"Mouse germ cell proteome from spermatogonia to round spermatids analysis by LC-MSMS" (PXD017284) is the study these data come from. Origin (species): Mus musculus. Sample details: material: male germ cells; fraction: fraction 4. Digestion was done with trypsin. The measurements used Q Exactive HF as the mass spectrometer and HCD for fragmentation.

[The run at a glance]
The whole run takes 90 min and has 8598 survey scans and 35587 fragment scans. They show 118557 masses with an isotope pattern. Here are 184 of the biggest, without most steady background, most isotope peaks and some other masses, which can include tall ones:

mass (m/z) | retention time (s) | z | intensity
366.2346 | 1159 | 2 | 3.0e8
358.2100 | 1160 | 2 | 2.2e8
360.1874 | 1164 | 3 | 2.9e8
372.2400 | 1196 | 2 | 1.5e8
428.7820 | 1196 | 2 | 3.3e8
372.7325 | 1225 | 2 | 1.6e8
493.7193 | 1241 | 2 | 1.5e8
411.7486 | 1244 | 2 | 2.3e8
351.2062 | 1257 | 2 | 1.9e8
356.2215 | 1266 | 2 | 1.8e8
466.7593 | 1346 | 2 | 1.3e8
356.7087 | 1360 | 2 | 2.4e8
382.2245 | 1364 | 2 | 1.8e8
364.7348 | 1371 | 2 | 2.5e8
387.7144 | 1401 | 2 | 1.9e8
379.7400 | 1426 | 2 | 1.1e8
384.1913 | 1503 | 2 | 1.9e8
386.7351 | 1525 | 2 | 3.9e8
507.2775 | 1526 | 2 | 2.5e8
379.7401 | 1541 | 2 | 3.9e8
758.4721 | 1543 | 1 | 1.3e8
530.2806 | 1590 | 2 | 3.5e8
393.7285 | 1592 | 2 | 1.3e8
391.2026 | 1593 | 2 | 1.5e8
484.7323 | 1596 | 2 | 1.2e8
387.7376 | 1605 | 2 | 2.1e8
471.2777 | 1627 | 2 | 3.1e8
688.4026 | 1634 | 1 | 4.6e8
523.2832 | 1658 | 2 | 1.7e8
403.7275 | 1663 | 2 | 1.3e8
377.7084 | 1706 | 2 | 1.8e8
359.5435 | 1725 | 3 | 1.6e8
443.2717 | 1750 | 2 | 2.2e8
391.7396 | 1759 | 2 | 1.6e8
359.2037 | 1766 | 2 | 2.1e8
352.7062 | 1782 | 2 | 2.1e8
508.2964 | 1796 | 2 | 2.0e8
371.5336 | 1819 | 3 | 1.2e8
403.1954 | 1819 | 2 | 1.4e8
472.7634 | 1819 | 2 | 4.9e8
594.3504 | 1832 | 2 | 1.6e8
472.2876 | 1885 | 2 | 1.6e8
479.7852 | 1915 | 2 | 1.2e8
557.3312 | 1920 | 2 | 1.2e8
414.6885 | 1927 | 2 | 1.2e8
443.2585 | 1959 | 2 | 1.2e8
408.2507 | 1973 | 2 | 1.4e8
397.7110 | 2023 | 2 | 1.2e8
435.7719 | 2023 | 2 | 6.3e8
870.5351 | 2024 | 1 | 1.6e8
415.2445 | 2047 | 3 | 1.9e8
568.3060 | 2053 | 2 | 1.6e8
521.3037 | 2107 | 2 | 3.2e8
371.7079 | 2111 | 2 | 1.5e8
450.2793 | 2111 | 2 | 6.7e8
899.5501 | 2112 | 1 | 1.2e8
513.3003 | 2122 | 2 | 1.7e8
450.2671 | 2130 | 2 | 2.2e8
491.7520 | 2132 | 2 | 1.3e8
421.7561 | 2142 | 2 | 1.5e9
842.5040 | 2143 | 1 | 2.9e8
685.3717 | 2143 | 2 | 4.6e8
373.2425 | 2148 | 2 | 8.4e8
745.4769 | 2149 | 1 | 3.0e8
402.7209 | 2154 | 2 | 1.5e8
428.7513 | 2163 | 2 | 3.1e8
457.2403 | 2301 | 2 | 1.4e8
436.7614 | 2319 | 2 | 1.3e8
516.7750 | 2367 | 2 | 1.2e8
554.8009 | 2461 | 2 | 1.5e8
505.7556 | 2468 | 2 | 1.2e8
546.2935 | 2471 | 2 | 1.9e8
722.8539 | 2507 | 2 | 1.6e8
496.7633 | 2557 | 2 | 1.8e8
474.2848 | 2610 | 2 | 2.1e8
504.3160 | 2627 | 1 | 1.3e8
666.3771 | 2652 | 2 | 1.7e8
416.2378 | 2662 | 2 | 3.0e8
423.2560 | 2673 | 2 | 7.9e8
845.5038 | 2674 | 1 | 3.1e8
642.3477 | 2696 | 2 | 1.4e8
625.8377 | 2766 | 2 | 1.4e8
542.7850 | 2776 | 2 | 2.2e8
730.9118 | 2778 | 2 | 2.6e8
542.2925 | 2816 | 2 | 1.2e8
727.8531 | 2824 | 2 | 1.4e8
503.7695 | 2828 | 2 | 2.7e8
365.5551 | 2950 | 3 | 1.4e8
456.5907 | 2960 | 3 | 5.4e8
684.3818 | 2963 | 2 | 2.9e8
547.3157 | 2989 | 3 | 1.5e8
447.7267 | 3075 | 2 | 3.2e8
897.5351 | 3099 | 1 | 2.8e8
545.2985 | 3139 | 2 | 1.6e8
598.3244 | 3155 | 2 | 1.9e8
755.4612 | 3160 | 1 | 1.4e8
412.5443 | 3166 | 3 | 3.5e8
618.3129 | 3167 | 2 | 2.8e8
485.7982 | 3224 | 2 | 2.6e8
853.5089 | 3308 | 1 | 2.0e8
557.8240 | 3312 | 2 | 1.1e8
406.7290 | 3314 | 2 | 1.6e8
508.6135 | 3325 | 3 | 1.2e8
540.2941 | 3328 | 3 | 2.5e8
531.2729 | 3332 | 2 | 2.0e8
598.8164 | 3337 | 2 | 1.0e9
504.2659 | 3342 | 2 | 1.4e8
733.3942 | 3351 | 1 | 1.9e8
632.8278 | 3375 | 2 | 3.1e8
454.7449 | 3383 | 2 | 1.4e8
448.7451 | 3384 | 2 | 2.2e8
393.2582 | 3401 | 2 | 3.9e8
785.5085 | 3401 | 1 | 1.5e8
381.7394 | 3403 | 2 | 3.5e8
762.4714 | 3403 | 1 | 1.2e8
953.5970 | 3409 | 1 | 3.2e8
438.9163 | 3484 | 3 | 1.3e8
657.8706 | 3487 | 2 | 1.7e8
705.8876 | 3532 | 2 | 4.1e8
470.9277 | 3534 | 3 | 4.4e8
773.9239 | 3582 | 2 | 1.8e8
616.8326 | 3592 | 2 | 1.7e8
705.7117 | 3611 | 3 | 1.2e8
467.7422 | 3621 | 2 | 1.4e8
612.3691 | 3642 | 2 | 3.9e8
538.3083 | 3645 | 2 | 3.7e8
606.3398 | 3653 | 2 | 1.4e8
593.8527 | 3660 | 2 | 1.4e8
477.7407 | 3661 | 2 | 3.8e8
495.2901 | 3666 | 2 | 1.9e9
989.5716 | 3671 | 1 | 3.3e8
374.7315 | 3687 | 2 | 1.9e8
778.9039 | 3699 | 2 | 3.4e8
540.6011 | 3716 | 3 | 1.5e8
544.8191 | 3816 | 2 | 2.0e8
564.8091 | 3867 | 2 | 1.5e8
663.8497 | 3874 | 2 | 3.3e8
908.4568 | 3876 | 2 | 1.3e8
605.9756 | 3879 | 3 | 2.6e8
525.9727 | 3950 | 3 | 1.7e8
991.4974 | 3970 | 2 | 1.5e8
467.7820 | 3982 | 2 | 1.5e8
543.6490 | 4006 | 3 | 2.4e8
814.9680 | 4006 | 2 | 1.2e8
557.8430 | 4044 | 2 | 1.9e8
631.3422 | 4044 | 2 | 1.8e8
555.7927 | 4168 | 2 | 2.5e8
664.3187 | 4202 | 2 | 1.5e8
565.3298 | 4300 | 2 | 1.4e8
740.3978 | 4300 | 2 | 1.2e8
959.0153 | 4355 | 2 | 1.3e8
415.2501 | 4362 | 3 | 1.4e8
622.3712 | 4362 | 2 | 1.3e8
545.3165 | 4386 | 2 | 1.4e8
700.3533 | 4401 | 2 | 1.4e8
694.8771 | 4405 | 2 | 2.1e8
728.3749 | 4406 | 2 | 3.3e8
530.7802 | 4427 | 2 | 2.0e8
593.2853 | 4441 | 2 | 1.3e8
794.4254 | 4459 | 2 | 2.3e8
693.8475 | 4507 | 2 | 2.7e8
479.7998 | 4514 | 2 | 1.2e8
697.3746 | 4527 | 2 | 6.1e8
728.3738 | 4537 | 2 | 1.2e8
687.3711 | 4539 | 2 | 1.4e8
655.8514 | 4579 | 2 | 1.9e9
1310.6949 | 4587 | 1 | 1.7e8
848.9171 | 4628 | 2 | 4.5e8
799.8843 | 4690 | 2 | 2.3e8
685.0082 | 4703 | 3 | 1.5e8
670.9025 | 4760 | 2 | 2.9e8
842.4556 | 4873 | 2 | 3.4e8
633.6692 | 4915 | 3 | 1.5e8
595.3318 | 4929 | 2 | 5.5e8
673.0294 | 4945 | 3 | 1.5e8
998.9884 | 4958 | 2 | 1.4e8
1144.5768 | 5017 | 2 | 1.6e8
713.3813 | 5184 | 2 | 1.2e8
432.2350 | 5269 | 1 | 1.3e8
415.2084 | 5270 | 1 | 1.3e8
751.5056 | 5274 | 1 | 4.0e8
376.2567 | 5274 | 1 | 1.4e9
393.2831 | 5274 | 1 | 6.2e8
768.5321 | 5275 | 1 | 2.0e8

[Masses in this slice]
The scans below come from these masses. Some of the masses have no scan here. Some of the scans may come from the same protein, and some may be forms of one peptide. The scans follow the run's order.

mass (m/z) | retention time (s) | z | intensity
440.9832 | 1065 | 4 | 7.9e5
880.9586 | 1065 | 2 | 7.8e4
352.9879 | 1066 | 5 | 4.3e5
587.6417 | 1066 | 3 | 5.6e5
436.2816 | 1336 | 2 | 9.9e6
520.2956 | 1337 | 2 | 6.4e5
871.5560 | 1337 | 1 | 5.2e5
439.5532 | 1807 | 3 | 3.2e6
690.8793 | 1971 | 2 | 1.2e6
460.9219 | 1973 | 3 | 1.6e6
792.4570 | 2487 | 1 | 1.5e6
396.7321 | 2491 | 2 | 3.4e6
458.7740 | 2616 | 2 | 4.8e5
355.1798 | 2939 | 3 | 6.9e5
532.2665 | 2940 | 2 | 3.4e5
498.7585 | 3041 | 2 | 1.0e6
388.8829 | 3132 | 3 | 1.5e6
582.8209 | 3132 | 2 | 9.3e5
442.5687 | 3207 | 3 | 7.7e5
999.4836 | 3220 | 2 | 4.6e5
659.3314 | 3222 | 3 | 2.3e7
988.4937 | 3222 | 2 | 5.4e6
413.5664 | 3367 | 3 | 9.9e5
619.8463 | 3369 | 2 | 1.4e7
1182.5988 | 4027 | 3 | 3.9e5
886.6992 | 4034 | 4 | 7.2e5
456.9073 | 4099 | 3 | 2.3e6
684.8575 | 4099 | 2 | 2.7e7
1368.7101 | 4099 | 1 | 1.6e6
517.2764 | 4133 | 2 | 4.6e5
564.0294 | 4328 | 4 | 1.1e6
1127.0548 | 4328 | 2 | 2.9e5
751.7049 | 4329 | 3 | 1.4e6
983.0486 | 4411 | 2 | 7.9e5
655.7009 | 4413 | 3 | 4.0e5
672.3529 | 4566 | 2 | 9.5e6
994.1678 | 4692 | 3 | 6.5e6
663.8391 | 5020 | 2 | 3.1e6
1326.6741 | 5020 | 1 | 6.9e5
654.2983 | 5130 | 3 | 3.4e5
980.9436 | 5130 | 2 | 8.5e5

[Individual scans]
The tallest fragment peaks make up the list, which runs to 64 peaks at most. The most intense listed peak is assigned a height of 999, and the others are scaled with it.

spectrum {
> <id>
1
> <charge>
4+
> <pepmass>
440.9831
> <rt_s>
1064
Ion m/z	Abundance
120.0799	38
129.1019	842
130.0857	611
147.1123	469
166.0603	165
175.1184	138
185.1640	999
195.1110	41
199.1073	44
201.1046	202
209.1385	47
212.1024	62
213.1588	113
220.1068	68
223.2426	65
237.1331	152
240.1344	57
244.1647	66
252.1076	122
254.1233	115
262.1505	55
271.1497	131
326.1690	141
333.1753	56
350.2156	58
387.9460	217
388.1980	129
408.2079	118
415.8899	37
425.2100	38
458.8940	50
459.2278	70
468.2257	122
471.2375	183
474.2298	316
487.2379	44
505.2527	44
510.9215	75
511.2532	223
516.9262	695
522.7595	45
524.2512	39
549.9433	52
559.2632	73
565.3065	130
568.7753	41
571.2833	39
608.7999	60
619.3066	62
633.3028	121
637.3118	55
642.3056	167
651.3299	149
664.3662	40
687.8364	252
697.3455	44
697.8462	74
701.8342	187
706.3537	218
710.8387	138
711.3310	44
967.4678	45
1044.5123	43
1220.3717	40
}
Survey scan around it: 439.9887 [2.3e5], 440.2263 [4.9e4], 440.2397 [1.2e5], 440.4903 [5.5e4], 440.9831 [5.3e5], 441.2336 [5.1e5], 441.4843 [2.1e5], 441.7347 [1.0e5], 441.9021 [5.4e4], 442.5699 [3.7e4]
Sequences that fit:
#1 LVHNRPPTMRPEGEK (confidence 0.99)
Source protein: Cysteine-rich protein 2-binding protein (Kat14, Q8CID0)
Matched peaks: 129.1019: y1-H2O, 130.0857: y1-NH3, 147.1123: y1, 185.1640: a2, 195.1110: PP internal, 199.1073: PT internal, 209.1385: VH-CO internal, 213.1588: b2, 237.1331: VH internal, 252.1076: HN internal, 271.1497: NR internal, 333.1753: y3, 350.2156: b3, 387.9460: y13++++, 388.1980: y13++++ 13C, 408.2079: HNR internal, 471.2375: y12+++, 474.2298: y8++, 516.9262: y13+++, 522.7595: y9++, 549.9433: y14+++, 559.2632: y5, 571.2833: y10++, 697.3455: y12-H2O++, 697.8462: y12-NH3++, 706.3537: y12++, 1044.5123: y9

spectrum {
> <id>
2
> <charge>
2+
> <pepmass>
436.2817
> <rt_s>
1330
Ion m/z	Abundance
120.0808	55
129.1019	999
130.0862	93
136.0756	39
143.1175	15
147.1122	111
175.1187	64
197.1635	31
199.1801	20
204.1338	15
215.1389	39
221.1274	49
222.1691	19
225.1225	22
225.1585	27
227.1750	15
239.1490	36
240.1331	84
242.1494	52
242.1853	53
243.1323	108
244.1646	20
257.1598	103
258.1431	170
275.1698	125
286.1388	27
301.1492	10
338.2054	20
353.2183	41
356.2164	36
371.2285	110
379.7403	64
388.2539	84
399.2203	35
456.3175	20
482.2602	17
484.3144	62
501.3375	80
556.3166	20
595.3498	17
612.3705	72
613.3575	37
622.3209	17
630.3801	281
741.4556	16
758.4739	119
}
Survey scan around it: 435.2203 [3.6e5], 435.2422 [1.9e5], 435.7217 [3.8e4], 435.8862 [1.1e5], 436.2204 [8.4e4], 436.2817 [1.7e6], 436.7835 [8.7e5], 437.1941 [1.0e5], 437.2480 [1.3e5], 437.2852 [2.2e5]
Sequences that fit:
#1 LKELIQK (confidence 0.90)
Matched peaks: 129.1019: y1-H2O, 130.0862: y1-NH3, 147.1122: y1, 199.1801: LI-CO internal, 215.1389: EL-CO internal, 225.1225: EL-H2O internal, 225.1585: b2-NH3, 227.1750: LI internal, 242.1494: IQ internal, 242.1853: b2, 243.1323: EL internal, 257.1598: y2-H2O, 258.1431: y2-NH3, 275.1698: y2, 338.2054: ELI-H2O internal, 353.2183: b3-H2O, 356.2164: ELI internal, 371.2285: b3, 379.7403: y6++, 388.2539: y3, 456.3175: a4, 484.3144: b4, 501.3375: y4, 612.3705: y5-H2O, 613.3575: y5-NH3, 630.3801: y5, 758.4739: y6

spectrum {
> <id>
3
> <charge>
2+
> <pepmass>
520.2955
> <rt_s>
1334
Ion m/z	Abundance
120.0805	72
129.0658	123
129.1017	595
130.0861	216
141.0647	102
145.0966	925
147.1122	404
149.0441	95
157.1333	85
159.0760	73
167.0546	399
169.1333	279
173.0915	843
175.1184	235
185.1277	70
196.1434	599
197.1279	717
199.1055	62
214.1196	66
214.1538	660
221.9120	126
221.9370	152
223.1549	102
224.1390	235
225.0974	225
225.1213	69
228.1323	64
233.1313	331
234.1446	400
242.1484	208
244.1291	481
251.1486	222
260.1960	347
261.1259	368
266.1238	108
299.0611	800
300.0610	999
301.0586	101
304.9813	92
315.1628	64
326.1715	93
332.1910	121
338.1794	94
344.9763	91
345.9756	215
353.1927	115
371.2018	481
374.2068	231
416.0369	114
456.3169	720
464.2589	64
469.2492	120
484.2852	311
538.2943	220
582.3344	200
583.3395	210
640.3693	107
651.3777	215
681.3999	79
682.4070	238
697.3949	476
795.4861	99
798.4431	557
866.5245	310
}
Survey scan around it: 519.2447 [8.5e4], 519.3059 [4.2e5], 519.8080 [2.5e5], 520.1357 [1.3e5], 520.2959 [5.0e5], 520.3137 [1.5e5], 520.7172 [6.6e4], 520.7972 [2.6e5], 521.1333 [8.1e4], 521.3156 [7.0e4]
Sequences that fit:
#1 QLTGGVLHSK (confidence 0.99)
Source protein: 5'-3' exonuclease PLD4 (Pld4, Q8BG07)
Matched peaks: 129.1017: y1-H2O, 130.0861: y1-NH3, 147.1122: y1, 214.1196: GGV internal, 214.1538: a2, 224.1390: b2-H2O, 225.1213: b2-NH3, 234.1446: y2, 242.1484: b2, 315.1628: TGGV internal, 326.1715: b3-NH3, 338.1794: LHS internal, 353.1927: y3-H2O, 371.2018: y3, 484.2852: y4, 538.2943: b6-H2O, 640.3693: y6, 651.3777: b7-H2O, 697.3949: y7, 798.4431: y8
Likely interfering peptide: TAALVLHGQK [z=2] - 173.0915: b2, 244.1291: b3, 332.1910: y3, 469.2492: y4, 582.3344: y5, 681.3999: y6

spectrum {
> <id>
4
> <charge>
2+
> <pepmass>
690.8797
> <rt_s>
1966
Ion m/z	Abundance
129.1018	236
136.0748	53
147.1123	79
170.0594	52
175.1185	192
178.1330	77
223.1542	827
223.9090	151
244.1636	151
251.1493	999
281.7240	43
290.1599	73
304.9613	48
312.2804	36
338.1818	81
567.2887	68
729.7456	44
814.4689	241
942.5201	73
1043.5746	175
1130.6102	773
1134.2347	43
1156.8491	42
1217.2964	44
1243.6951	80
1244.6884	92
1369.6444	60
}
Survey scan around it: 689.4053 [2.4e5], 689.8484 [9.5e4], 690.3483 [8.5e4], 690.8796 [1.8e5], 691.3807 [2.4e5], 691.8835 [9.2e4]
Sequences that fit:
#1 HLSTGAPGVVSVTR (confidence 0.90)
Source protein: Oxysterol-binding protein-related protein 10 (Osbpl10, S4R1M9)
Matched peaks: 175.1185: y1, 223.1542: a2, 251.1493: b2, 338.1818: b3, 567.2887: b6, 814.4689: y8, 942.5201: y10, 1043.5746: y11, 1130.6102: y12, 1243.6951: y13, 1244.6884: y13 13C

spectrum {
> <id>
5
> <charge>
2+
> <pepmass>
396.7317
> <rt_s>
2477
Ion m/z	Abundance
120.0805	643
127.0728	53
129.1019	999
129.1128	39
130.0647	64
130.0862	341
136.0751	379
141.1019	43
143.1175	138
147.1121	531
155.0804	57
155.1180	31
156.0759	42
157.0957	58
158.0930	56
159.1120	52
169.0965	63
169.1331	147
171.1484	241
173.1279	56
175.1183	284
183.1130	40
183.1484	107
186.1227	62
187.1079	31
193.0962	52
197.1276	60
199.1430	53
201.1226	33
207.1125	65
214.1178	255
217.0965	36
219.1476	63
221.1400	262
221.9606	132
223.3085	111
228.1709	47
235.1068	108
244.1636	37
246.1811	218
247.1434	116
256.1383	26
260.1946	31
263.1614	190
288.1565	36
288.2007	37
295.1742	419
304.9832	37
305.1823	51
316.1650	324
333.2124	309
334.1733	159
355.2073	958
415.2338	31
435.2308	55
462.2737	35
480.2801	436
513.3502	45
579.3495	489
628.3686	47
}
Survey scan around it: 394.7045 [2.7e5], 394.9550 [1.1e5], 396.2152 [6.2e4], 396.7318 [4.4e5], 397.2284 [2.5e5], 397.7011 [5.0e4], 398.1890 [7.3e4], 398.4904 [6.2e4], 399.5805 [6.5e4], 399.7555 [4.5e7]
Sequences that fit:
#1 GGVVFSVK (confidence 0.99)
Source protein: ESF1 homolog (Esf1, Q3V1V3)
Matched peaks: 120.0805: immonium F, 129.1019: y1-H2O, 130.0862: y1-NH3, 147.1121: y1, 186.1227: a3, 214.1178: b3, 228.1709: y2-H2O, 246.1811: y2, 295.1742: b4-H2O, 316.1650: VFS-H2O internal, 333.2124: y3, 334.1733: VFS internal, 462.2737: y4-H2O, 480.2801: y4, 579.3495: y5

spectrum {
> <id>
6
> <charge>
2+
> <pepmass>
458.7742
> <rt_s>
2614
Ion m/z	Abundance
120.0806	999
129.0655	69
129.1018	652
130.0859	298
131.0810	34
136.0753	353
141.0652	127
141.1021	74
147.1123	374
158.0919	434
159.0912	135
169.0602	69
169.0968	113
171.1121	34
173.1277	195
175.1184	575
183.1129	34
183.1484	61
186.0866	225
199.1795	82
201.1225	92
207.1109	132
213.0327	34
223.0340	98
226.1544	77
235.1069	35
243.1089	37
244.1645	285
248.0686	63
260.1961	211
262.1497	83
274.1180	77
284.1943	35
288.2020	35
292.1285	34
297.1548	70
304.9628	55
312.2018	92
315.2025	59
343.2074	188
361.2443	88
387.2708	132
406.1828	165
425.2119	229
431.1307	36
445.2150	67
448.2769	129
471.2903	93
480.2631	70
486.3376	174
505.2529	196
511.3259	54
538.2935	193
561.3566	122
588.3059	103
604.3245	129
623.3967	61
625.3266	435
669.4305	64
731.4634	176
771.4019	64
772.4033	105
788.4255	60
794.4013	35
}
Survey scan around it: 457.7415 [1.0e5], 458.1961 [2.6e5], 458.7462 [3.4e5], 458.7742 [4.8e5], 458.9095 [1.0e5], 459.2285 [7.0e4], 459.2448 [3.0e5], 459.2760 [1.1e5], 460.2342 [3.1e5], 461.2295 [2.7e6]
Sequences that fit:
#1 NAGLISTLK (confidence 0.99)
Source protein: Breast cancer type 2 susceptibility protein homolog (Brca2, P97929)
Matched peaks: 129.1018: y1-H2O, 130.0859: y1-NH3, 147.1123: y1, 158.0919: a2, 169.0602: b2-NH3, 186.0866: b2, 243.1089: b3, 260.1961: y2, 284.1943: GLI internal, 361.2443: y3, 448.2769: y4, 538.2935: b6-H2O, 561.3566: y5, 731.4634: y7

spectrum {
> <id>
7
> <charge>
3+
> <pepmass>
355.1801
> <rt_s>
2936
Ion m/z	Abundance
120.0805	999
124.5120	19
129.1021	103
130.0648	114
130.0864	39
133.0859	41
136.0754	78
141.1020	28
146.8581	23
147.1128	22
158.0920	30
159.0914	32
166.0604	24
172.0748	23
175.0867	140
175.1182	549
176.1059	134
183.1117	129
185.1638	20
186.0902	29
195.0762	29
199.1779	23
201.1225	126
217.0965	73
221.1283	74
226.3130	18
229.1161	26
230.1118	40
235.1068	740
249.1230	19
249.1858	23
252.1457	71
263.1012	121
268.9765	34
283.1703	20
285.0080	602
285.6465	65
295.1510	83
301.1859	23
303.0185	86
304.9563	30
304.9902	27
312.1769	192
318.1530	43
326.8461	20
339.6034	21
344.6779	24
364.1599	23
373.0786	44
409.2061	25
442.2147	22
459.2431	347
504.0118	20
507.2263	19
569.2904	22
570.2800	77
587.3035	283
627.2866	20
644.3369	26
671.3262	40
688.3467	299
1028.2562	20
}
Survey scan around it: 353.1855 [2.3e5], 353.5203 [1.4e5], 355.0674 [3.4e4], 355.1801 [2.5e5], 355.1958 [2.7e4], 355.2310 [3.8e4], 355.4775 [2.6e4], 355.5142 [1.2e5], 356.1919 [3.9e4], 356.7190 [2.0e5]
Sequences that fit:
#1 LDFTQFHR (confidence 0.99)
Source protein: CBP80/20-dependent translation initiation factor (Ctif, Q6PEE2)
Matched peaks: 120.0805: immonium F, 158.0920: y1-NH3, 175.1182: y1, 201.1225: a2, 221.1283: FT-CO internal, 229.1161: b2, 230.1118: TQ internal, 235.1068: DF-CO internal, 249.1230: FT internal, 263.1012: DF internal, 285.6465: y4-NH3++, 295.1510: y2-NH3, 312.1769: y2, 344.6779: y5++, 409.2061: y6-H2O++, 442.2147: y3-NH3, 459.2431: y3, 569.2904: y4-H2O, 570.2800: y4-NH3, 587.3035: y4, 671.3262: y5-NH3, 688.3467: y5

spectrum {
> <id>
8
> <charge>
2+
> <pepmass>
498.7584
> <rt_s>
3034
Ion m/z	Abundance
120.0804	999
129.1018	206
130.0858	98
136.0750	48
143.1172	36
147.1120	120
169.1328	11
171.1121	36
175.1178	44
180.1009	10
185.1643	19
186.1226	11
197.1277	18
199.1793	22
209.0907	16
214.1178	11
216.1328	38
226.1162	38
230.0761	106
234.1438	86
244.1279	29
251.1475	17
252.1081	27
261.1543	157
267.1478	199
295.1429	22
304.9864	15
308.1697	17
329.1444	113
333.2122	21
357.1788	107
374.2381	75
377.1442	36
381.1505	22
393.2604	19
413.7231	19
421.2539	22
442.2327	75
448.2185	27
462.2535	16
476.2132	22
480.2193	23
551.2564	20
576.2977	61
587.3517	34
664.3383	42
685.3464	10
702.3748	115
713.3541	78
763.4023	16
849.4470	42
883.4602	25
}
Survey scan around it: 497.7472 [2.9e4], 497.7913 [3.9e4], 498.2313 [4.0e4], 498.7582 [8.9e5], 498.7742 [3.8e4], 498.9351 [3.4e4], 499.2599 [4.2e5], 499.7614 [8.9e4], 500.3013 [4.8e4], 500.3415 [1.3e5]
Sequences that fit:
#1 FFDNVINK (confidence 0.99)
Source protein: TBC1 domain family member 8B (Tbc1d8b, A3KGB4)
Matched peaks: 120.0804: immonium F, 129.1018: y1-H2O, 130.0858: y1-NH3, 147.1120: y1, 186.1226: NV-CO internal, 214.1178: NV internal, 230.0761: DN internal, 244.1279: y2-NH3, 261.1543: y2, 267.1478: a2, 295.1429: b2, 329.1444: DNV internal, 374.2381: y3, 377.1442: FDN internal, 476.2132: FDNV internal, 587.3517: y5, 685.3464: y6-NH3, 702.3748: y6, 849.4470: y7

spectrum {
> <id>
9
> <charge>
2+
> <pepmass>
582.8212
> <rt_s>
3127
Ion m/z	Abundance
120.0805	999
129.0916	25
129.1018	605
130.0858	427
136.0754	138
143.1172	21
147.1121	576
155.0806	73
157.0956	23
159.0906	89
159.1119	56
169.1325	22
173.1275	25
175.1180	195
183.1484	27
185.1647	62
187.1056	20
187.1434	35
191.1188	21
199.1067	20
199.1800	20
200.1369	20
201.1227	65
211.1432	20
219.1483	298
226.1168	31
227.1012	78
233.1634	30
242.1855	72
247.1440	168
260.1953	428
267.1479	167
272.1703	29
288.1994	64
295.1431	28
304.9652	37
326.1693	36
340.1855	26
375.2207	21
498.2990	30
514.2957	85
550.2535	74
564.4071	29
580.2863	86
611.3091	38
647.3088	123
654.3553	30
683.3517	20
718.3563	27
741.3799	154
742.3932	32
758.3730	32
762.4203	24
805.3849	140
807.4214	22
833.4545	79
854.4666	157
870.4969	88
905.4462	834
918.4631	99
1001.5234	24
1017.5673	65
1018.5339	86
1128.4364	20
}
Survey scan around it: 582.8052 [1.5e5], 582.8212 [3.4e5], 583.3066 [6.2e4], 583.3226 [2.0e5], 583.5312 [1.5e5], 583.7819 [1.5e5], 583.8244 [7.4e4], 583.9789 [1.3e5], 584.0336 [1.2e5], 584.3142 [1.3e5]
Sequences that fit:
#1 FFERPLDLK (confidence 0.99)
Source protein: TBC1 domain family member 8B (Tbc1d8b, A3KGB4)
Matched peaks: 120.0805: immonium F, 129.1018: y1-H2O, 130.0858: y1-NH3, 147.1121: y1, 183.1484: PL-CO internal, 211.1432: PL internal, 242.1855: y2-H2O, 260.1953: y2, 267.1479: a2, 295.1431: b2, 326.1693: PLD internal, 375.2207: y3, 580.2863: b4, 870.4969: y7, 905.4462: b7, 1017.5673: y8, 1018.5339: b8

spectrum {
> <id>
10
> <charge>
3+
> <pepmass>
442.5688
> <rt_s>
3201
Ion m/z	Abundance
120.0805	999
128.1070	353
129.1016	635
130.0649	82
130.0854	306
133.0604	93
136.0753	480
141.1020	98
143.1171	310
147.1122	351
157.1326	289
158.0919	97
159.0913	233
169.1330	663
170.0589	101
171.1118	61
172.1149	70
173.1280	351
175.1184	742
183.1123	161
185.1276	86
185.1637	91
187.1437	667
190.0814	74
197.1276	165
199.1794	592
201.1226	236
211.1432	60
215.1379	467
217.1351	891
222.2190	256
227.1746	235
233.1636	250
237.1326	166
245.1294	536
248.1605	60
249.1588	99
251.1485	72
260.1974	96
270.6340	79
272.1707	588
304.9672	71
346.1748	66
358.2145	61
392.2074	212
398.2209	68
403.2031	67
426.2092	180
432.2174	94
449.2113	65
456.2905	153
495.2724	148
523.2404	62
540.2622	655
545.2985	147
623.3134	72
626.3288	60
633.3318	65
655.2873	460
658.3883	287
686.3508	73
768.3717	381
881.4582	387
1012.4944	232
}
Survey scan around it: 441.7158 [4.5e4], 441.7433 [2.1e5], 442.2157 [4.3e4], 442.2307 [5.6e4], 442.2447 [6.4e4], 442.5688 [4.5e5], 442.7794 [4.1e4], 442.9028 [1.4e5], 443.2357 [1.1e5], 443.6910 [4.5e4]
Sequences that fit:
#1 VTLMLLDHNNR (confidence 0.99)
Source protein: TNF receptor-associated factor 2 (Traf2, P39429)
Matched peaks: 158.0919: y1-NH3, 173.1280: a2, 175.1184: y1, 183.1123: b2-H2O, 201.1226: b2, 270.6340: y4++, 358.2145: LML internal, 403.2031: y3, 523.2404: y4-NH3, 540.2622: y4, 655.2873: y5, 768.3717: y6, 881.4582: y7, 1012.4944: y8

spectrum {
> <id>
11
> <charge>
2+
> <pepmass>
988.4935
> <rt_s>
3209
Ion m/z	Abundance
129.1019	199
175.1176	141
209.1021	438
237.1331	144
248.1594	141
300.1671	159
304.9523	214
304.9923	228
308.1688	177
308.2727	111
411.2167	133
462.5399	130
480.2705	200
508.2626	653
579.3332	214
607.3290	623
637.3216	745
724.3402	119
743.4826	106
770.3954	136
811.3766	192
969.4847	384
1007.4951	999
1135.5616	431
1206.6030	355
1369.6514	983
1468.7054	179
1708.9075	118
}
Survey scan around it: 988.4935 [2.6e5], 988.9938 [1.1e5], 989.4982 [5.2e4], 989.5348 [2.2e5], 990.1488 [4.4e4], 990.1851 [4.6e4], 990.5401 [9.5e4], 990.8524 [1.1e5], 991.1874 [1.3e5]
Sequences that fit:
#1 LWAHVYAGAPVSSPEYTK (confidence 0.99)
Source protein: Ubiquitin-conjugating enzyme E2 K (Ube2k, P61087)
Matched peaks: 129.1019: y1-H2O, 209.1021: AH internal, 237.1331: HV internal, 248.1594: y2, 300.1671: b2, 308.1688: AHV internal, 411.2167: y3, 480.2705: a4, 508.2626: b4, 579.3332: a5, 607.3290: b5, 637.3216: y5, 724.3402: y6, 770.3954: b6, 811.3766: y7, 969.4847: b9, 1007.4951: y9, 1135.5616: y11, 1206.6030: y12, 1369.6514: y13, 1468.7054: y14

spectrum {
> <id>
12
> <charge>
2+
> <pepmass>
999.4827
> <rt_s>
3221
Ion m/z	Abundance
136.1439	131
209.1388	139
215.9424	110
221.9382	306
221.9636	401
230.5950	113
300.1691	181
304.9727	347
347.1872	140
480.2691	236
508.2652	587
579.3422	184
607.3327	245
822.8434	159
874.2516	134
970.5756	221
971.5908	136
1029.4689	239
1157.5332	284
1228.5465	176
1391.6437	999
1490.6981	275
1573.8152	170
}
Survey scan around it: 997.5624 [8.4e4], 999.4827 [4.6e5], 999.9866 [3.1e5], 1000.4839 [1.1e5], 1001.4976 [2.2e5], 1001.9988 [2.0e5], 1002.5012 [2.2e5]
Sequences that fit:
#1 LWAHVYAGAPVSSPEYTK and a sodium ion in place of a proton (+21.982 Da), position not fixed by the fragments (confidence 0.40)
Source protein: Ubiquitin-conjugating enzyme E2 K (Ube2k, P61087), if the peptide is right
Matched peaks: 300.1691: b2, 480.2691: a4, 508.2652: b4, 607.3327: b5, 1029.4689: y9, 1157.5332: y11, 1391.6437: y13, 1490.6981: y14

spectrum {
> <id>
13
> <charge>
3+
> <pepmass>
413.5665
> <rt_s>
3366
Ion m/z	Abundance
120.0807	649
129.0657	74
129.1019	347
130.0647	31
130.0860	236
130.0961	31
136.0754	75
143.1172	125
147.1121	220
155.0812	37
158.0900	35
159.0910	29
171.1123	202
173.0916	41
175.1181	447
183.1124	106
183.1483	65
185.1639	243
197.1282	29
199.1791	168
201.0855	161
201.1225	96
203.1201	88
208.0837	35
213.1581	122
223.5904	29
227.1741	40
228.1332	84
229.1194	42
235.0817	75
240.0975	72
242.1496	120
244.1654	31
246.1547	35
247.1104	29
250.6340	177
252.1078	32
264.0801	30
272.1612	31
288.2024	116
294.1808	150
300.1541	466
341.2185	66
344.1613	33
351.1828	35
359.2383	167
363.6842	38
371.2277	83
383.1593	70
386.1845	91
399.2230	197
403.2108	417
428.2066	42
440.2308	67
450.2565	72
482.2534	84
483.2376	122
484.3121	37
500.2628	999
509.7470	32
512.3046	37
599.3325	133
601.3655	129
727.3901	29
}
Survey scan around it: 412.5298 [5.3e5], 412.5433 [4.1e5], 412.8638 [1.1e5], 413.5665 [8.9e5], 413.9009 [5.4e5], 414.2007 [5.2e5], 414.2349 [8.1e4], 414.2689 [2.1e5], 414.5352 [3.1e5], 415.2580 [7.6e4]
Sequences that fit:
#1 VAEVLQVPPMR (confidence 0.99)
Source protein: NADH dehydrogenase [ubiquinone] flavoprotein 2, mitochondrial (Ndufv2, Q9D6J6)
Matched peaks: 143.1172: a2, 158.0900: y1-NH3, 171.1123: b2, 173.0916: AE-CO internal, 175.1181: y1, 185.1639: VL-CO internal, 197.1282: VP internal, 201.0855: AE internal, 201.1225: EV-CO internal, 213.1581: VL internal, 228.1332: QV internal, 229.1194: EV internal, 242.1496: LQ internal, 250.6340: y4++, 272.1612: a3, 294.1808: VPP internal, 300.1541: b3, 341.2185: VLQ internal, 371.2277: a4, 386.1845: y3-NH3, 399.2230: b4, 403.2108: y3, 482.2534: y4-H2O, 483.2376: y4-NH3, 484.3121: a5, 500.2628: y4, 512.3046: b5, 599.3325: y5, 727.3901: y6

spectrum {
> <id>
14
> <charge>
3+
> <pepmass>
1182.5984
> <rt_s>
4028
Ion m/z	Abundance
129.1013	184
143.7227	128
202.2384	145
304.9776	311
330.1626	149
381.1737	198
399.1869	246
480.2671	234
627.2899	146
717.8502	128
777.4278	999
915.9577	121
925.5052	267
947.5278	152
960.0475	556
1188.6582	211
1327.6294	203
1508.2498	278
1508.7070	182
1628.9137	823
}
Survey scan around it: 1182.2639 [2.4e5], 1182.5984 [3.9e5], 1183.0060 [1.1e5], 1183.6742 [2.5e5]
Sequences that fit:
#1 ESLSLPSHPLEHLGPALGGGGGGNTSSSGLPLSPAHR picked at isotope +2 (confidence 0.55)
Source protein: Regulation of nuclear pre-mRNA domain-containing protein 2 (Rprd2, Q6NXI6), if the peptide is right
Matched peaks: 330.1626: b3, 399.1869: b4-H2O, 480.2671: y4, 777.4278: y7, 947.5278: y9, 1327.6294: b29++

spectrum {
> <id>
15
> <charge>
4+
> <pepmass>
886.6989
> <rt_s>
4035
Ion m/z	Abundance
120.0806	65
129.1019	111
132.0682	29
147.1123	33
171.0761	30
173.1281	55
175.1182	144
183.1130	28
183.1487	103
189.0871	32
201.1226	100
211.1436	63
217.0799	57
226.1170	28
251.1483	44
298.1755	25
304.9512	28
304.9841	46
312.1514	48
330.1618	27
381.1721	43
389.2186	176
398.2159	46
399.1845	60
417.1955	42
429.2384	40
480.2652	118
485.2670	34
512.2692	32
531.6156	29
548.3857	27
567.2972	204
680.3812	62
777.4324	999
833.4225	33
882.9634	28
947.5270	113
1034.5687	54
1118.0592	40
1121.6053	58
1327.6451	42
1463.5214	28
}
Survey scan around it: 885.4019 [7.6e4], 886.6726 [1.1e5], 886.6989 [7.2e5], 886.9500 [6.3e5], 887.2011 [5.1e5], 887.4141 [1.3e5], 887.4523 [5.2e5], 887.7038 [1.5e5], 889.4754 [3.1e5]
Sequences that fit:
#1 ESLSLPSHPLEHLGPALGGGGGGNTSSSGLPLSPAHR (confidence 0.90)
Source protein: Regulation of nuclear pre-mRNA domain-containing protein 2 (Rprd2, Q6NXI6)
Matched peaks: 173.1281: SL-CO internal, 175.1182: y1, 183.1130: SL-H2O internal, 183.1487: LP-CO internal, 189.0871: a2, 201.1226: SL internal, 211.1436: LP internal, 217.0799: b2, 226.1170: GPA internal, 251.1483: HL internal, 298.1755: SLP internal, 312.1514: b3-H2O, 330.1618: b3, 389.2186: y7++, 399.1845: b4-H2O, 417.1955: b4, 480.2652: y4, 512.2692: b5-H2O, 567.2972: y5, 680.3812: y6, 777.4324: y7, 833.4225: b16++, 947.5270: y9, 1034.5687: y10, 1118.0592: b24++, 1121.6053: y11, 1327.6451: b12

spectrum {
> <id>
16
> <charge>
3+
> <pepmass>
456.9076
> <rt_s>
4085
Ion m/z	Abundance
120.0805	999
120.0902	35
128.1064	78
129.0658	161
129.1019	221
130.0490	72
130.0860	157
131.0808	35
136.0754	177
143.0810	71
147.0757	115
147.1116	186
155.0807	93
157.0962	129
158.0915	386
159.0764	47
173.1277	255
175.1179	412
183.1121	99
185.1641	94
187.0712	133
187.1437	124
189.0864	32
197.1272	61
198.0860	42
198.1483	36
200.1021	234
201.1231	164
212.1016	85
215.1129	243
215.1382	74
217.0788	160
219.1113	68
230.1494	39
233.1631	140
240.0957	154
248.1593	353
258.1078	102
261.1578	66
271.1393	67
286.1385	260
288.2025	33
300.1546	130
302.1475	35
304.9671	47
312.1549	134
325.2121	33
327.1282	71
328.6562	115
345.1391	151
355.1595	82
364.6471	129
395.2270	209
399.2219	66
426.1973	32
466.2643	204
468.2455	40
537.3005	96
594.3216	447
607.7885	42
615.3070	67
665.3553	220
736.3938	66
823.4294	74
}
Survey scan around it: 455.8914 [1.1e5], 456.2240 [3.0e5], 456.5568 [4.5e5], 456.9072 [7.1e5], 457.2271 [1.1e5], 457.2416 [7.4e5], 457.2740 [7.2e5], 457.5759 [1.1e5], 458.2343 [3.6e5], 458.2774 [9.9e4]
Sequences that fit:
#1 VGEIFSAAGAAFTK (confidence 0.99)
Source protein: BPTF-associated chromatin complex component 1 (Bacc1, Q9DCT6)
Matched peaks: 120.0805: immonium F, 129.0658: AG internal, 129.1019: a2, 130.0860: y1-NH3, 131.0808: SA-CO internal, 143.0810: AA internal, 147.1116: y1, 157.0962: b2, 159.0764: SA internal, 187.0712: GE internal, 200.1021: AAG internal, 219.1113: AF internal, 230.1494: y2-H2O, 233.1631: IF-CO internal, 248.1593: y2, 261.1578: IF internal, 271.1393: AAGA internal, 286.1385: b3, 300.1546: GEI internal, 395.2270: y3, 399.2219: b4, 466.2643: y4, 537.3005: y5, 594.3216: y6, 615.3070: b6-H2O, 665.3553: y7, 736.3938: y8, 823.4294: y9

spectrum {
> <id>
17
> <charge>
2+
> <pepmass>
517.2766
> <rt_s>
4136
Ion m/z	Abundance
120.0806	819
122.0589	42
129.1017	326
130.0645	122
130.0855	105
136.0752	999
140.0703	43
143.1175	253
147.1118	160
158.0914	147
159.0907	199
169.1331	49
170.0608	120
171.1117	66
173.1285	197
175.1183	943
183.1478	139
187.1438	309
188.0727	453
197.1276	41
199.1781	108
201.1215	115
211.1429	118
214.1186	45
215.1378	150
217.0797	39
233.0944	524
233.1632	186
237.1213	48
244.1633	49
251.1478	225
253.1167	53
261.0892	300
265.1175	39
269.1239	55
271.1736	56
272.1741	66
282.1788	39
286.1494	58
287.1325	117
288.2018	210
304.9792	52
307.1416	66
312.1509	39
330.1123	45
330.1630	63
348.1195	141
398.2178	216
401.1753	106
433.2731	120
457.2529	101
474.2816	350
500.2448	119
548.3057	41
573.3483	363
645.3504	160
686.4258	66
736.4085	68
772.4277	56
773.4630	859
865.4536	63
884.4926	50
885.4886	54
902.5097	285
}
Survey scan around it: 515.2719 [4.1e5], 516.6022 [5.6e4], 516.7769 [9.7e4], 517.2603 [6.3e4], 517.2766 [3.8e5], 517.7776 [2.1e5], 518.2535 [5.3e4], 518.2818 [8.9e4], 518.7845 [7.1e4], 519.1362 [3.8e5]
Sequences that fit:
#1 MESLVWIR (confidence 0.99)
Source protein: D-ribitol-5-phosphate cytidylyltransferase (Crppa, Q5RJG7)
Matched peaks: 158.0914: y1-NH3, 159.0907: immonium W, 173.1285: SL-CO internal, 175.1183: y1, 201.1215: SL internal, 217.0797: ES internal, 233.0944: a2, 261.0892: b2, 271.1736: y2-NH3, 288.2018: y2, 330.1123: b3-H2O, 330.1630: ESL internal, 348.1195: b3, 457.2529: y3-NH3, 474.2816: y3, 573.3483: y4, 686.4258: y5, 773.4630: y6, 884.4926: y7-H2O, 885.4886: y7-H2O 13C, 902.5097: y7

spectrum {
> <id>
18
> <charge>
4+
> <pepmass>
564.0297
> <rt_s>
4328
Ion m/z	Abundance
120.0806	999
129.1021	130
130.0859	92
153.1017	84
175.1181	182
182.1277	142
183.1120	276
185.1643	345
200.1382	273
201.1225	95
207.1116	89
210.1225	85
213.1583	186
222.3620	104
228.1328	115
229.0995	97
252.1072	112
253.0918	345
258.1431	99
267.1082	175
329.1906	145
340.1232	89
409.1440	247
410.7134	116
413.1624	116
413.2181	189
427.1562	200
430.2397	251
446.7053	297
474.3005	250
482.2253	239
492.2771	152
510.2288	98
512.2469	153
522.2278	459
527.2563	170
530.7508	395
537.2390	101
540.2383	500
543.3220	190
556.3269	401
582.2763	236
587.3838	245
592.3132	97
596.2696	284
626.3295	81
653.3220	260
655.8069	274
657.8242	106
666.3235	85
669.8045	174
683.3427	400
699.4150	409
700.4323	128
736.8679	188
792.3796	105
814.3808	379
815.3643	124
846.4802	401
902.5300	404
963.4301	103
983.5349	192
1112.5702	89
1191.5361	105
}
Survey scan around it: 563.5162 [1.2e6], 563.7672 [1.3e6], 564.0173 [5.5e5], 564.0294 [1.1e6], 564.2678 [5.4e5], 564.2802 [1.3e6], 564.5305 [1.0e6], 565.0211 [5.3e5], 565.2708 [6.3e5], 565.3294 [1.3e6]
Sequences that fit:
#1 DHSSLLQGTMAEHFGVLTGPR (confidence 0.99)
Source protein: Regulation of nuclear pre-mRNA domain-containing protein 2 (Rprd2, Q6NXI6)
Matched peaks: 120.0806: immonium F, 175.1181: y1, 183.1120: SL-H2O internal, 185.1643: VL-CO internal, 201.1225: SL internal, 207.1116: y4-NH3++, 213.1583: VL internal, 253.0918: b2, 267.1082: EH internal, 329.1906: y3, 340.1232: b3, 409.1440: b4-H2O, 413.2181: y4-NH3, 427.1562: b4, 430.2397: y4, 492.2771: y9++, 512.2469: a5, 522.2278: b5-H2O, 540.2383: b5, 543.3220: y5, 592.3132: y11++, 653.3220: b6, 657.8242: y12++, 699.4150: y7, 736.8679: y14++, 792.3796: y15-NH3++, 846.4802: y8, 983.5349: y9, 1112.5702: y10

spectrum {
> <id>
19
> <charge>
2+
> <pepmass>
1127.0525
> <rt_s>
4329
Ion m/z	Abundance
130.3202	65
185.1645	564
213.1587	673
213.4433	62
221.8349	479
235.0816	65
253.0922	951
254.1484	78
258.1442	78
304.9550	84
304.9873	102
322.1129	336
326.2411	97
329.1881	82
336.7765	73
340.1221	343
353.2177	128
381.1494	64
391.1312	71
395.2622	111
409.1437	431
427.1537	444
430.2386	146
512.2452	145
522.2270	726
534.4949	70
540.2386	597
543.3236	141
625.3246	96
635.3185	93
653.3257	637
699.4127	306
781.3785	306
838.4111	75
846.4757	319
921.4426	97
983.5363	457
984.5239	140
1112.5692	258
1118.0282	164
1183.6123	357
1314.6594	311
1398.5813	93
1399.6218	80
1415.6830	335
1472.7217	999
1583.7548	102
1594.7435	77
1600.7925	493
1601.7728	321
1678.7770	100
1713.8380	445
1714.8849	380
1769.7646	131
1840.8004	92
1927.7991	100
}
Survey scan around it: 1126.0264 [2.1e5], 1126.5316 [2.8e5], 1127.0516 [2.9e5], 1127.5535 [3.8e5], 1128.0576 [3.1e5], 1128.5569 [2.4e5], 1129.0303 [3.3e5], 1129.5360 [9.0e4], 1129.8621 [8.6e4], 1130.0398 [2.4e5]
Same neutral mass as scan 18, at another charge and at about the same time. Shared peaks include that scan's b6, y3, y4, y5, y7, y8, y9 and y10.
Sequences that fit:
#1 DHSSLLQGTMAEHFGVLTGPR (confidence 0.99)
Source protein: Regulation of nuclear pre-mRNA domain-containing protein 2 (Rprd2, Q6NXI6)
Matched peaks: 185.1645: VL-CO internal, 213.1587: VL internal, 235.0816: b2-H2O, 253.0922: b2, 322.1129: b3-H2O, 329.1881: y3, 340.1221: b3, 409.1437: b4-H2O, 427.1537: b4, 430.2386: y4, 512.2452: a5, 522.2270: b5-H2O, 540.2386: b5, 543.3236: y5, 625.3246: a6, 635.3185: b6-H2O, 653.3257: b6, 699.4127: y7, 781.3785: b7, 838.4111: b8, 846.4757: y8, 921.4426: b9-H2O, 983.5363: y9, 1112.5692: y10, 1118.0282: p-H2O++, 1183.6123: y11, 1314.6594: y12, 1415.6830: y13, 1472.7217: y14, 1583.7548: y15-NH3, 1600.7925: y15, 1713.8380: y16

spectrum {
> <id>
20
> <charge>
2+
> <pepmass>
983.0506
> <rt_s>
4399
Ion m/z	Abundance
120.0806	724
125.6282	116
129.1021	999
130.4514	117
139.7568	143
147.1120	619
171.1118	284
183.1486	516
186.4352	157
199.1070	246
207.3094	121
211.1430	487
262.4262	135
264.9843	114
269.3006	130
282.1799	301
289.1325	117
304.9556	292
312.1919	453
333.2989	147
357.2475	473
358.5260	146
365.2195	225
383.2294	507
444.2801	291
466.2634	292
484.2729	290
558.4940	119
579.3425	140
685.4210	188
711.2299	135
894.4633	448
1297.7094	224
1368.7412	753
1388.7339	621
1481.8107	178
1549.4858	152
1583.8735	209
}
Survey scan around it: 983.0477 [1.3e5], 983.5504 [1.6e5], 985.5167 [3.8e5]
Sequences that fit:
#1 TPLATIADQQQLQLSPLK (confidence 0.99)
Source protein: Ribonucleoside-diphosphate reductase subunit M2 (Rrm2, P11157)
Matched peaks: 129.1021: y1-H2O, 147.1120: y1, 171.1118: a2, 183.1486: PL-CO internal, 199.1070: b2, 211.1430: PL internal, 282.1799: PLA internal, 312.1919: b3, 357.2475: y3, 365.2195: b4-H2O, 383.2294: b4, 444.2801: y4, 466.2634: b5-H2O, 484.2729: b5, 579.3425: b6-H2O, 685.4210: y6, 1297.7094: y11, 1368.7412: y12

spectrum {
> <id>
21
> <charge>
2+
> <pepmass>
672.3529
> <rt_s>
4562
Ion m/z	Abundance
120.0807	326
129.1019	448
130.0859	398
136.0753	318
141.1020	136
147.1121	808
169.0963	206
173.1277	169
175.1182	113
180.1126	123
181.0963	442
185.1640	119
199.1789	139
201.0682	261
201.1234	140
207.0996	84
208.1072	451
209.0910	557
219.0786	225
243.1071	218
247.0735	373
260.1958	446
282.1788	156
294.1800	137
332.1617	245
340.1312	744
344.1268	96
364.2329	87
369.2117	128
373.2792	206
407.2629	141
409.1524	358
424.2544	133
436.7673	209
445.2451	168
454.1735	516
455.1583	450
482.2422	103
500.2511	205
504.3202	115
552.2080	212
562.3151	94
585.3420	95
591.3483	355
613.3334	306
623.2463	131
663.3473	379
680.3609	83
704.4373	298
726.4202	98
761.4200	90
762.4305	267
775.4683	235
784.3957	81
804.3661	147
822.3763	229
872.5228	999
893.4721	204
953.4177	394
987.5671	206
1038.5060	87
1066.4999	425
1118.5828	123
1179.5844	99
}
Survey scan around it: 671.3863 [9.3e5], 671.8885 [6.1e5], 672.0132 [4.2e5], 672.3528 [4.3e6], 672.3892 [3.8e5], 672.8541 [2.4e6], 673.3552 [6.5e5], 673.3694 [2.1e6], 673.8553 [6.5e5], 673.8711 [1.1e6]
Sequences that fit:
#1 QPMDPALSMLIK (confidence 0.99)
Source protein: ESF1 homolog (Esf1, Q3V1V3)
Matched peaks: 129.1019: y1-H2O, 130.0859: y1-NH3, 141.1020: PA-CO internal, 147.1121: y1, 169.0963: PA internal, 173.1277: LS-CO internal, 201.0682: SM-H2O internal, 201.1234: LS internal, 208.1072: b2-H2O, 209.0910: b2-NH3, 219.0786: SM internal, 247.0735: MD internal, 260.1958: y2, 282.1788: PAL internal, 332.1617: LSM internal, 340.1312: b3-NH3, 344.1268: PMD internal, 369.2117: PALS internal, 373.2792: y3, 436.7673: y8++, 445.2451: LSML internal, 454.1735: b4-H2O, 455.1583: b4-NH3, 500.2511: PALSM internal, 504.3202: y4, 552.2080: b5-NH3, 591.3483: y5, 613.3334: PALSML internal, 623.2463: b6-NH3, 663.3473: p-H2O++, 704.4373: y6, 775.4683: y7, 822.3763: b8-H2O, 872.5228: y8, 953.4177: b9-H2O, 987.5671: y9, 1066.4999: b10-H2O, 1118.5828: y10, 1179.5844: b11-H2O

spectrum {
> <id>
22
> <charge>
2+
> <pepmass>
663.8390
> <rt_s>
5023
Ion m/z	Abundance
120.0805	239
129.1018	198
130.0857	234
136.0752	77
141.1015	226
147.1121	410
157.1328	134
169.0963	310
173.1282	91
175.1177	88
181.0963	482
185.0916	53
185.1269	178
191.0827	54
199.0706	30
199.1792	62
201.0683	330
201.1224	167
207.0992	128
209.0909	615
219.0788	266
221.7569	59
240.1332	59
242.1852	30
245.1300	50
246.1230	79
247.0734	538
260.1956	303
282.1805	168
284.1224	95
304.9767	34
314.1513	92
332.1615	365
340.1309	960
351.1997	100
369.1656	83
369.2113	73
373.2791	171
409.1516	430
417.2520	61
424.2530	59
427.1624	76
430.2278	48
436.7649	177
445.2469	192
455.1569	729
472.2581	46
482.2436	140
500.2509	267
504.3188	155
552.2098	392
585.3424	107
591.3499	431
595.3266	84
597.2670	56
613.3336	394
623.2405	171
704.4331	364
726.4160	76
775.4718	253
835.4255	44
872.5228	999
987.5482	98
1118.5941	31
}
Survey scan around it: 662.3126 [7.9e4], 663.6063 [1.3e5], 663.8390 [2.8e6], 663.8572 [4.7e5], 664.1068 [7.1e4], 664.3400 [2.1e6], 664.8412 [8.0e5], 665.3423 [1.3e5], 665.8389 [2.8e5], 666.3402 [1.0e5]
Relative to scan 21, the neutral mass is about 17.03 Da lighter. Shared peaks include scan 21's y4, y5, y6, y7, y8, y8++, y9 and y10.
Sequences that fit:
#1 (pyro)-QPMDPALSMLIK (confidence 0.99)
Source protein: ESF1 homolog (Esf1, Q3V1V3)
Matched peaks: 129.1018: y1-H2O, 130.0857: y1-NH3, 141.1015: PA-CO internal, 147.1121: y1, 157.1328: AL-CO internal, 169.0963: PA internal, 173.1282: LS-CO internal, 181.0963: a2, 185.1269: AL internal, 191.0827: b2-H2O, 201.0683: SM-H2O internal, 201.1224: LS internal, 209.0909: b2, 219.0788: SM internal, 242.1852: y2-H2O, 245.1300: ML internal, 247.0734: MD internal, 260.1956: y2, 282.1805: PAL internal, 284.1224: DPA internal, 314.1513: LSM-H2O internal, 332.1615: LSM internal, 340.1309: b3, 369.2113: PALS internal, 373.2791: y3, 427.1624: a4, 436.7649: y8++, 445.2469: LSML internal, 455.1569: b4, 500.2509: PALSM internal, 504.3188: y4, 552.2098: b5, 591.3499: y5, 613.3336: PALSML internal, 623.2405: b6, 704.4331: y6, 775.4718: y7, 872.5228: y8, 987.5482: y9, 1118.5941: y10

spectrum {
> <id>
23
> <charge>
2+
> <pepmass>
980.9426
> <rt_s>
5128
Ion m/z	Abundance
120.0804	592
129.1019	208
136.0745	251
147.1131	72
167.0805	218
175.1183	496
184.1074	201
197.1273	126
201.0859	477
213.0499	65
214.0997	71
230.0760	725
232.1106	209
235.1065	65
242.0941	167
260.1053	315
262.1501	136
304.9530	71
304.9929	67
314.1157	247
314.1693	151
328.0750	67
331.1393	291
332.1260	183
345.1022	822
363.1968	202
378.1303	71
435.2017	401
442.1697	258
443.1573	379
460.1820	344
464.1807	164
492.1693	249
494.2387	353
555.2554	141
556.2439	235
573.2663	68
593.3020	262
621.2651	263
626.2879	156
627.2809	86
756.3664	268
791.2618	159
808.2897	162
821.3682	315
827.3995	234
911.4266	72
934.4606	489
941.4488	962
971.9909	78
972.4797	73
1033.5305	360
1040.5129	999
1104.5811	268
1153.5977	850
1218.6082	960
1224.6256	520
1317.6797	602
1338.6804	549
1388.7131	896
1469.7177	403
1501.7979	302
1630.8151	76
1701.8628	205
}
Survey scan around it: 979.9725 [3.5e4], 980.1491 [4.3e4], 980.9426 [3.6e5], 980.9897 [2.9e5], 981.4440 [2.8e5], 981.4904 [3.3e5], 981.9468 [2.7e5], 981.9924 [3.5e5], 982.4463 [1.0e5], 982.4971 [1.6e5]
Sequences that fit:
#1 NDDFMNALVNAYVMTSR (confidence 0.99)
Source protein: DDB1- and CUL4-associated factor 1 (Dcaf1, Q80TR8)
Matched peaks: 120.0804: immonium F, 136.0745: immonium Y, 175.1183: y1, 213.0499: b2-NH3, 230.0760: b2, 235.1065: AY internal, 262.1501: y2, 328.0750: b3-NH3, 345.1022: b3, 363.1968: y3, 378.1303: DDF internal, 492.1693: b4, 494.2387: y4, 593.3020: y5, 756.3664: y6, 791.2618: b7-NH3, 808.2897: b7, 827.3995: y7, 941.4488: y8, 1040.5129: y9, 1153.5977: y10, 1224.6256: y11, 1338.6804: y12, 1469.7177: y13
Likely interfering peptide: QMAEIAVNAVLTVADMER [z=2] - 260.1053: b2, 331.1393: b3, 435.2017: y3, 460.1820: b4, 573.2663: b5, 621.2651: y5, 934.4606: y8, 1033.5305: y9, 1218.6082: y11, 1317.6797: y12, 1388.7131: y13, 1501.7979: y14

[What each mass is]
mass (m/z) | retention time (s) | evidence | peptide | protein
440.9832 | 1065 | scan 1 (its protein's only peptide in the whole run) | LVHNRPPTMRPEGEK | Kat14 (rests on one peptide)
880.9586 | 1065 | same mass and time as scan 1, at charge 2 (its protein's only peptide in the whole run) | LVHNRPPTMRPEGEK | Kat14 (rests on one peptide)
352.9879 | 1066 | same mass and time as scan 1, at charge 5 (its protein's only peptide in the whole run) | LVHNRPPTMRPEGEK | Kat14 (rests on one peptide)
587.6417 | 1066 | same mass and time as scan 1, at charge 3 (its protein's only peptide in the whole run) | LVHNRPPTMRPEGEK | Kat14 (rests on one peptide)
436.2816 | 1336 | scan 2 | LKELIQK | -
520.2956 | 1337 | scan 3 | QLTGGVLHSK | Pld4
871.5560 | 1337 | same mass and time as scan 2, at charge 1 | LKELIQK | -
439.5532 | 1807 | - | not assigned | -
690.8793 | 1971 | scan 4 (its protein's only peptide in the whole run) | HLSTGAPGVVSVTR | Osbpl10 (rests on one peptide)
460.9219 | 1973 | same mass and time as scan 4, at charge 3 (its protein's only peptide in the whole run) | HLSTGAPGVVSVTR | Osbpl10 (rests on one peptide)
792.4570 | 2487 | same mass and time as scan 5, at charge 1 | GGVVFSVK | Esf1
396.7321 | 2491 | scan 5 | GGVVFSVK | Esf1
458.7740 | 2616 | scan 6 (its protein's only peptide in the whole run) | NAGLISTLK | Brca2 (rests on one peptide)
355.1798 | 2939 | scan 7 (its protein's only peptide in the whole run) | LDFTQFHR | Ctif (rests on one peptide)
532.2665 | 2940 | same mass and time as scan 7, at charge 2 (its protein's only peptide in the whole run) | LDFTQFHR | Ctif (rests on one peptide)
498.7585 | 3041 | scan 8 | FFDNVINK | Tbc1d8b
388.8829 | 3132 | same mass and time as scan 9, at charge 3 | FFERPLDLK | Tbc1d8b
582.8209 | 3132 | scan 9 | FFERPLDLK | Tbc1d8b
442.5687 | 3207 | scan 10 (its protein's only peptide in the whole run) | VTLMLLDHNNR | Traf2 (rests on one peptide)
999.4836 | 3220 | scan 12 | LWAHVYAGAPVSSPEYTK and a sodium ion in place of a proton (+21.982 Da), position not fixed by the fragments (only a guess) | Ube2k, if the peptide is right
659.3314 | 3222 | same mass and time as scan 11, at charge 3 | LWAHVYAGAPVSSPEYTK | Ube2k
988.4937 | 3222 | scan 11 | LWAHVYAGAPVSSPEYTK | Ube2k
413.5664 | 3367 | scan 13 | VAEVLQVPPMR | Ndufv2
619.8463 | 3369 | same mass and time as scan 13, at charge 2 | VAEVLQVPPMR | Ndufv2
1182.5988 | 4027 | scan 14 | ESLSLPSHPLEHLGPALGGGGGGNTSSSGLPLSPAHR picked at isotope +2 (uncertain) | Rprd2, if the peptide is right
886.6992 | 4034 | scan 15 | ESLSLPSHPLEHLGPALGGGGGGNTSSSGLPLSPAHR | Rprd2
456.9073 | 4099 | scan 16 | VGEIFSAAGAAFTK | Bacc1
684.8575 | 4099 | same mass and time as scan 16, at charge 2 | VGEIFSAAGAAFTK | Bacc1
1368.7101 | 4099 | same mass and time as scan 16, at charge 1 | VGEIFSAAGAAFTK | Bacc1
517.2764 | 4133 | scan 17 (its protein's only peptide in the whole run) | MESLVWIR | Crppa (rests on one peptide)
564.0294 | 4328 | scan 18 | DHSSLLQGTMAEHFGVLTGPR | Rprd2
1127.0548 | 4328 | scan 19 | DHSSLLQGTMAEHFGVLTGPR | Rprd2
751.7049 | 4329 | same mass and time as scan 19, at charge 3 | DHSSLLQGTMAEHFGVLTGPR | Rprd2
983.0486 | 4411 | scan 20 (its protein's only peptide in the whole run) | TPLATIADQQQLQLSPLK | Rrm2 (rests on one peptide)
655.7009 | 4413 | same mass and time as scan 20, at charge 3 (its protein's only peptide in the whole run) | TPLATIADQQQLQLSPLK | Rrm2 (rests on one peptide)
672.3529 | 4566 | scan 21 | QPMDPALSMLIK | Esf1
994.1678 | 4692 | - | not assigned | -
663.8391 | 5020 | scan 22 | (pyro)-QPMDPALSMLIK | Esf1
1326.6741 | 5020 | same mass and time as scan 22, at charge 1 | (pyro)-QPMDPALSMLIK | Esf1
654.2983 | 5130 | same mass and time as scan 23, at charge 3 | NDDFMNALVNAYVMTSR | Dcaf1
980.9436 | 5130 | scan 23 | NDDFMNALVNAYVMTSR | Dcaf1

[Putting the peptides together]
- Scans 5, 21 and 22: 2 peptides of ESF1 homolog (Esf1, Q3V1V3). These scans cover residues 370-377 and 816-827 of its 845 residues.
- Scans 8 and 9: 2 peptides of TBC1 domain family member 8B (Tbc1d8b, A3KGB4). These scans cover residues 708-715 and 1089-1097 of its 1114 residues.
- Scans 15, 18 and 19: 2 peptides of Regulation of nuclear pre-mRNA domain-containing protein 2 (Rprd2, Q6NXI6). These scans cover residues 1344-1364 and 1376-1412 of its 1469 residues. Scan 14 may belong here too.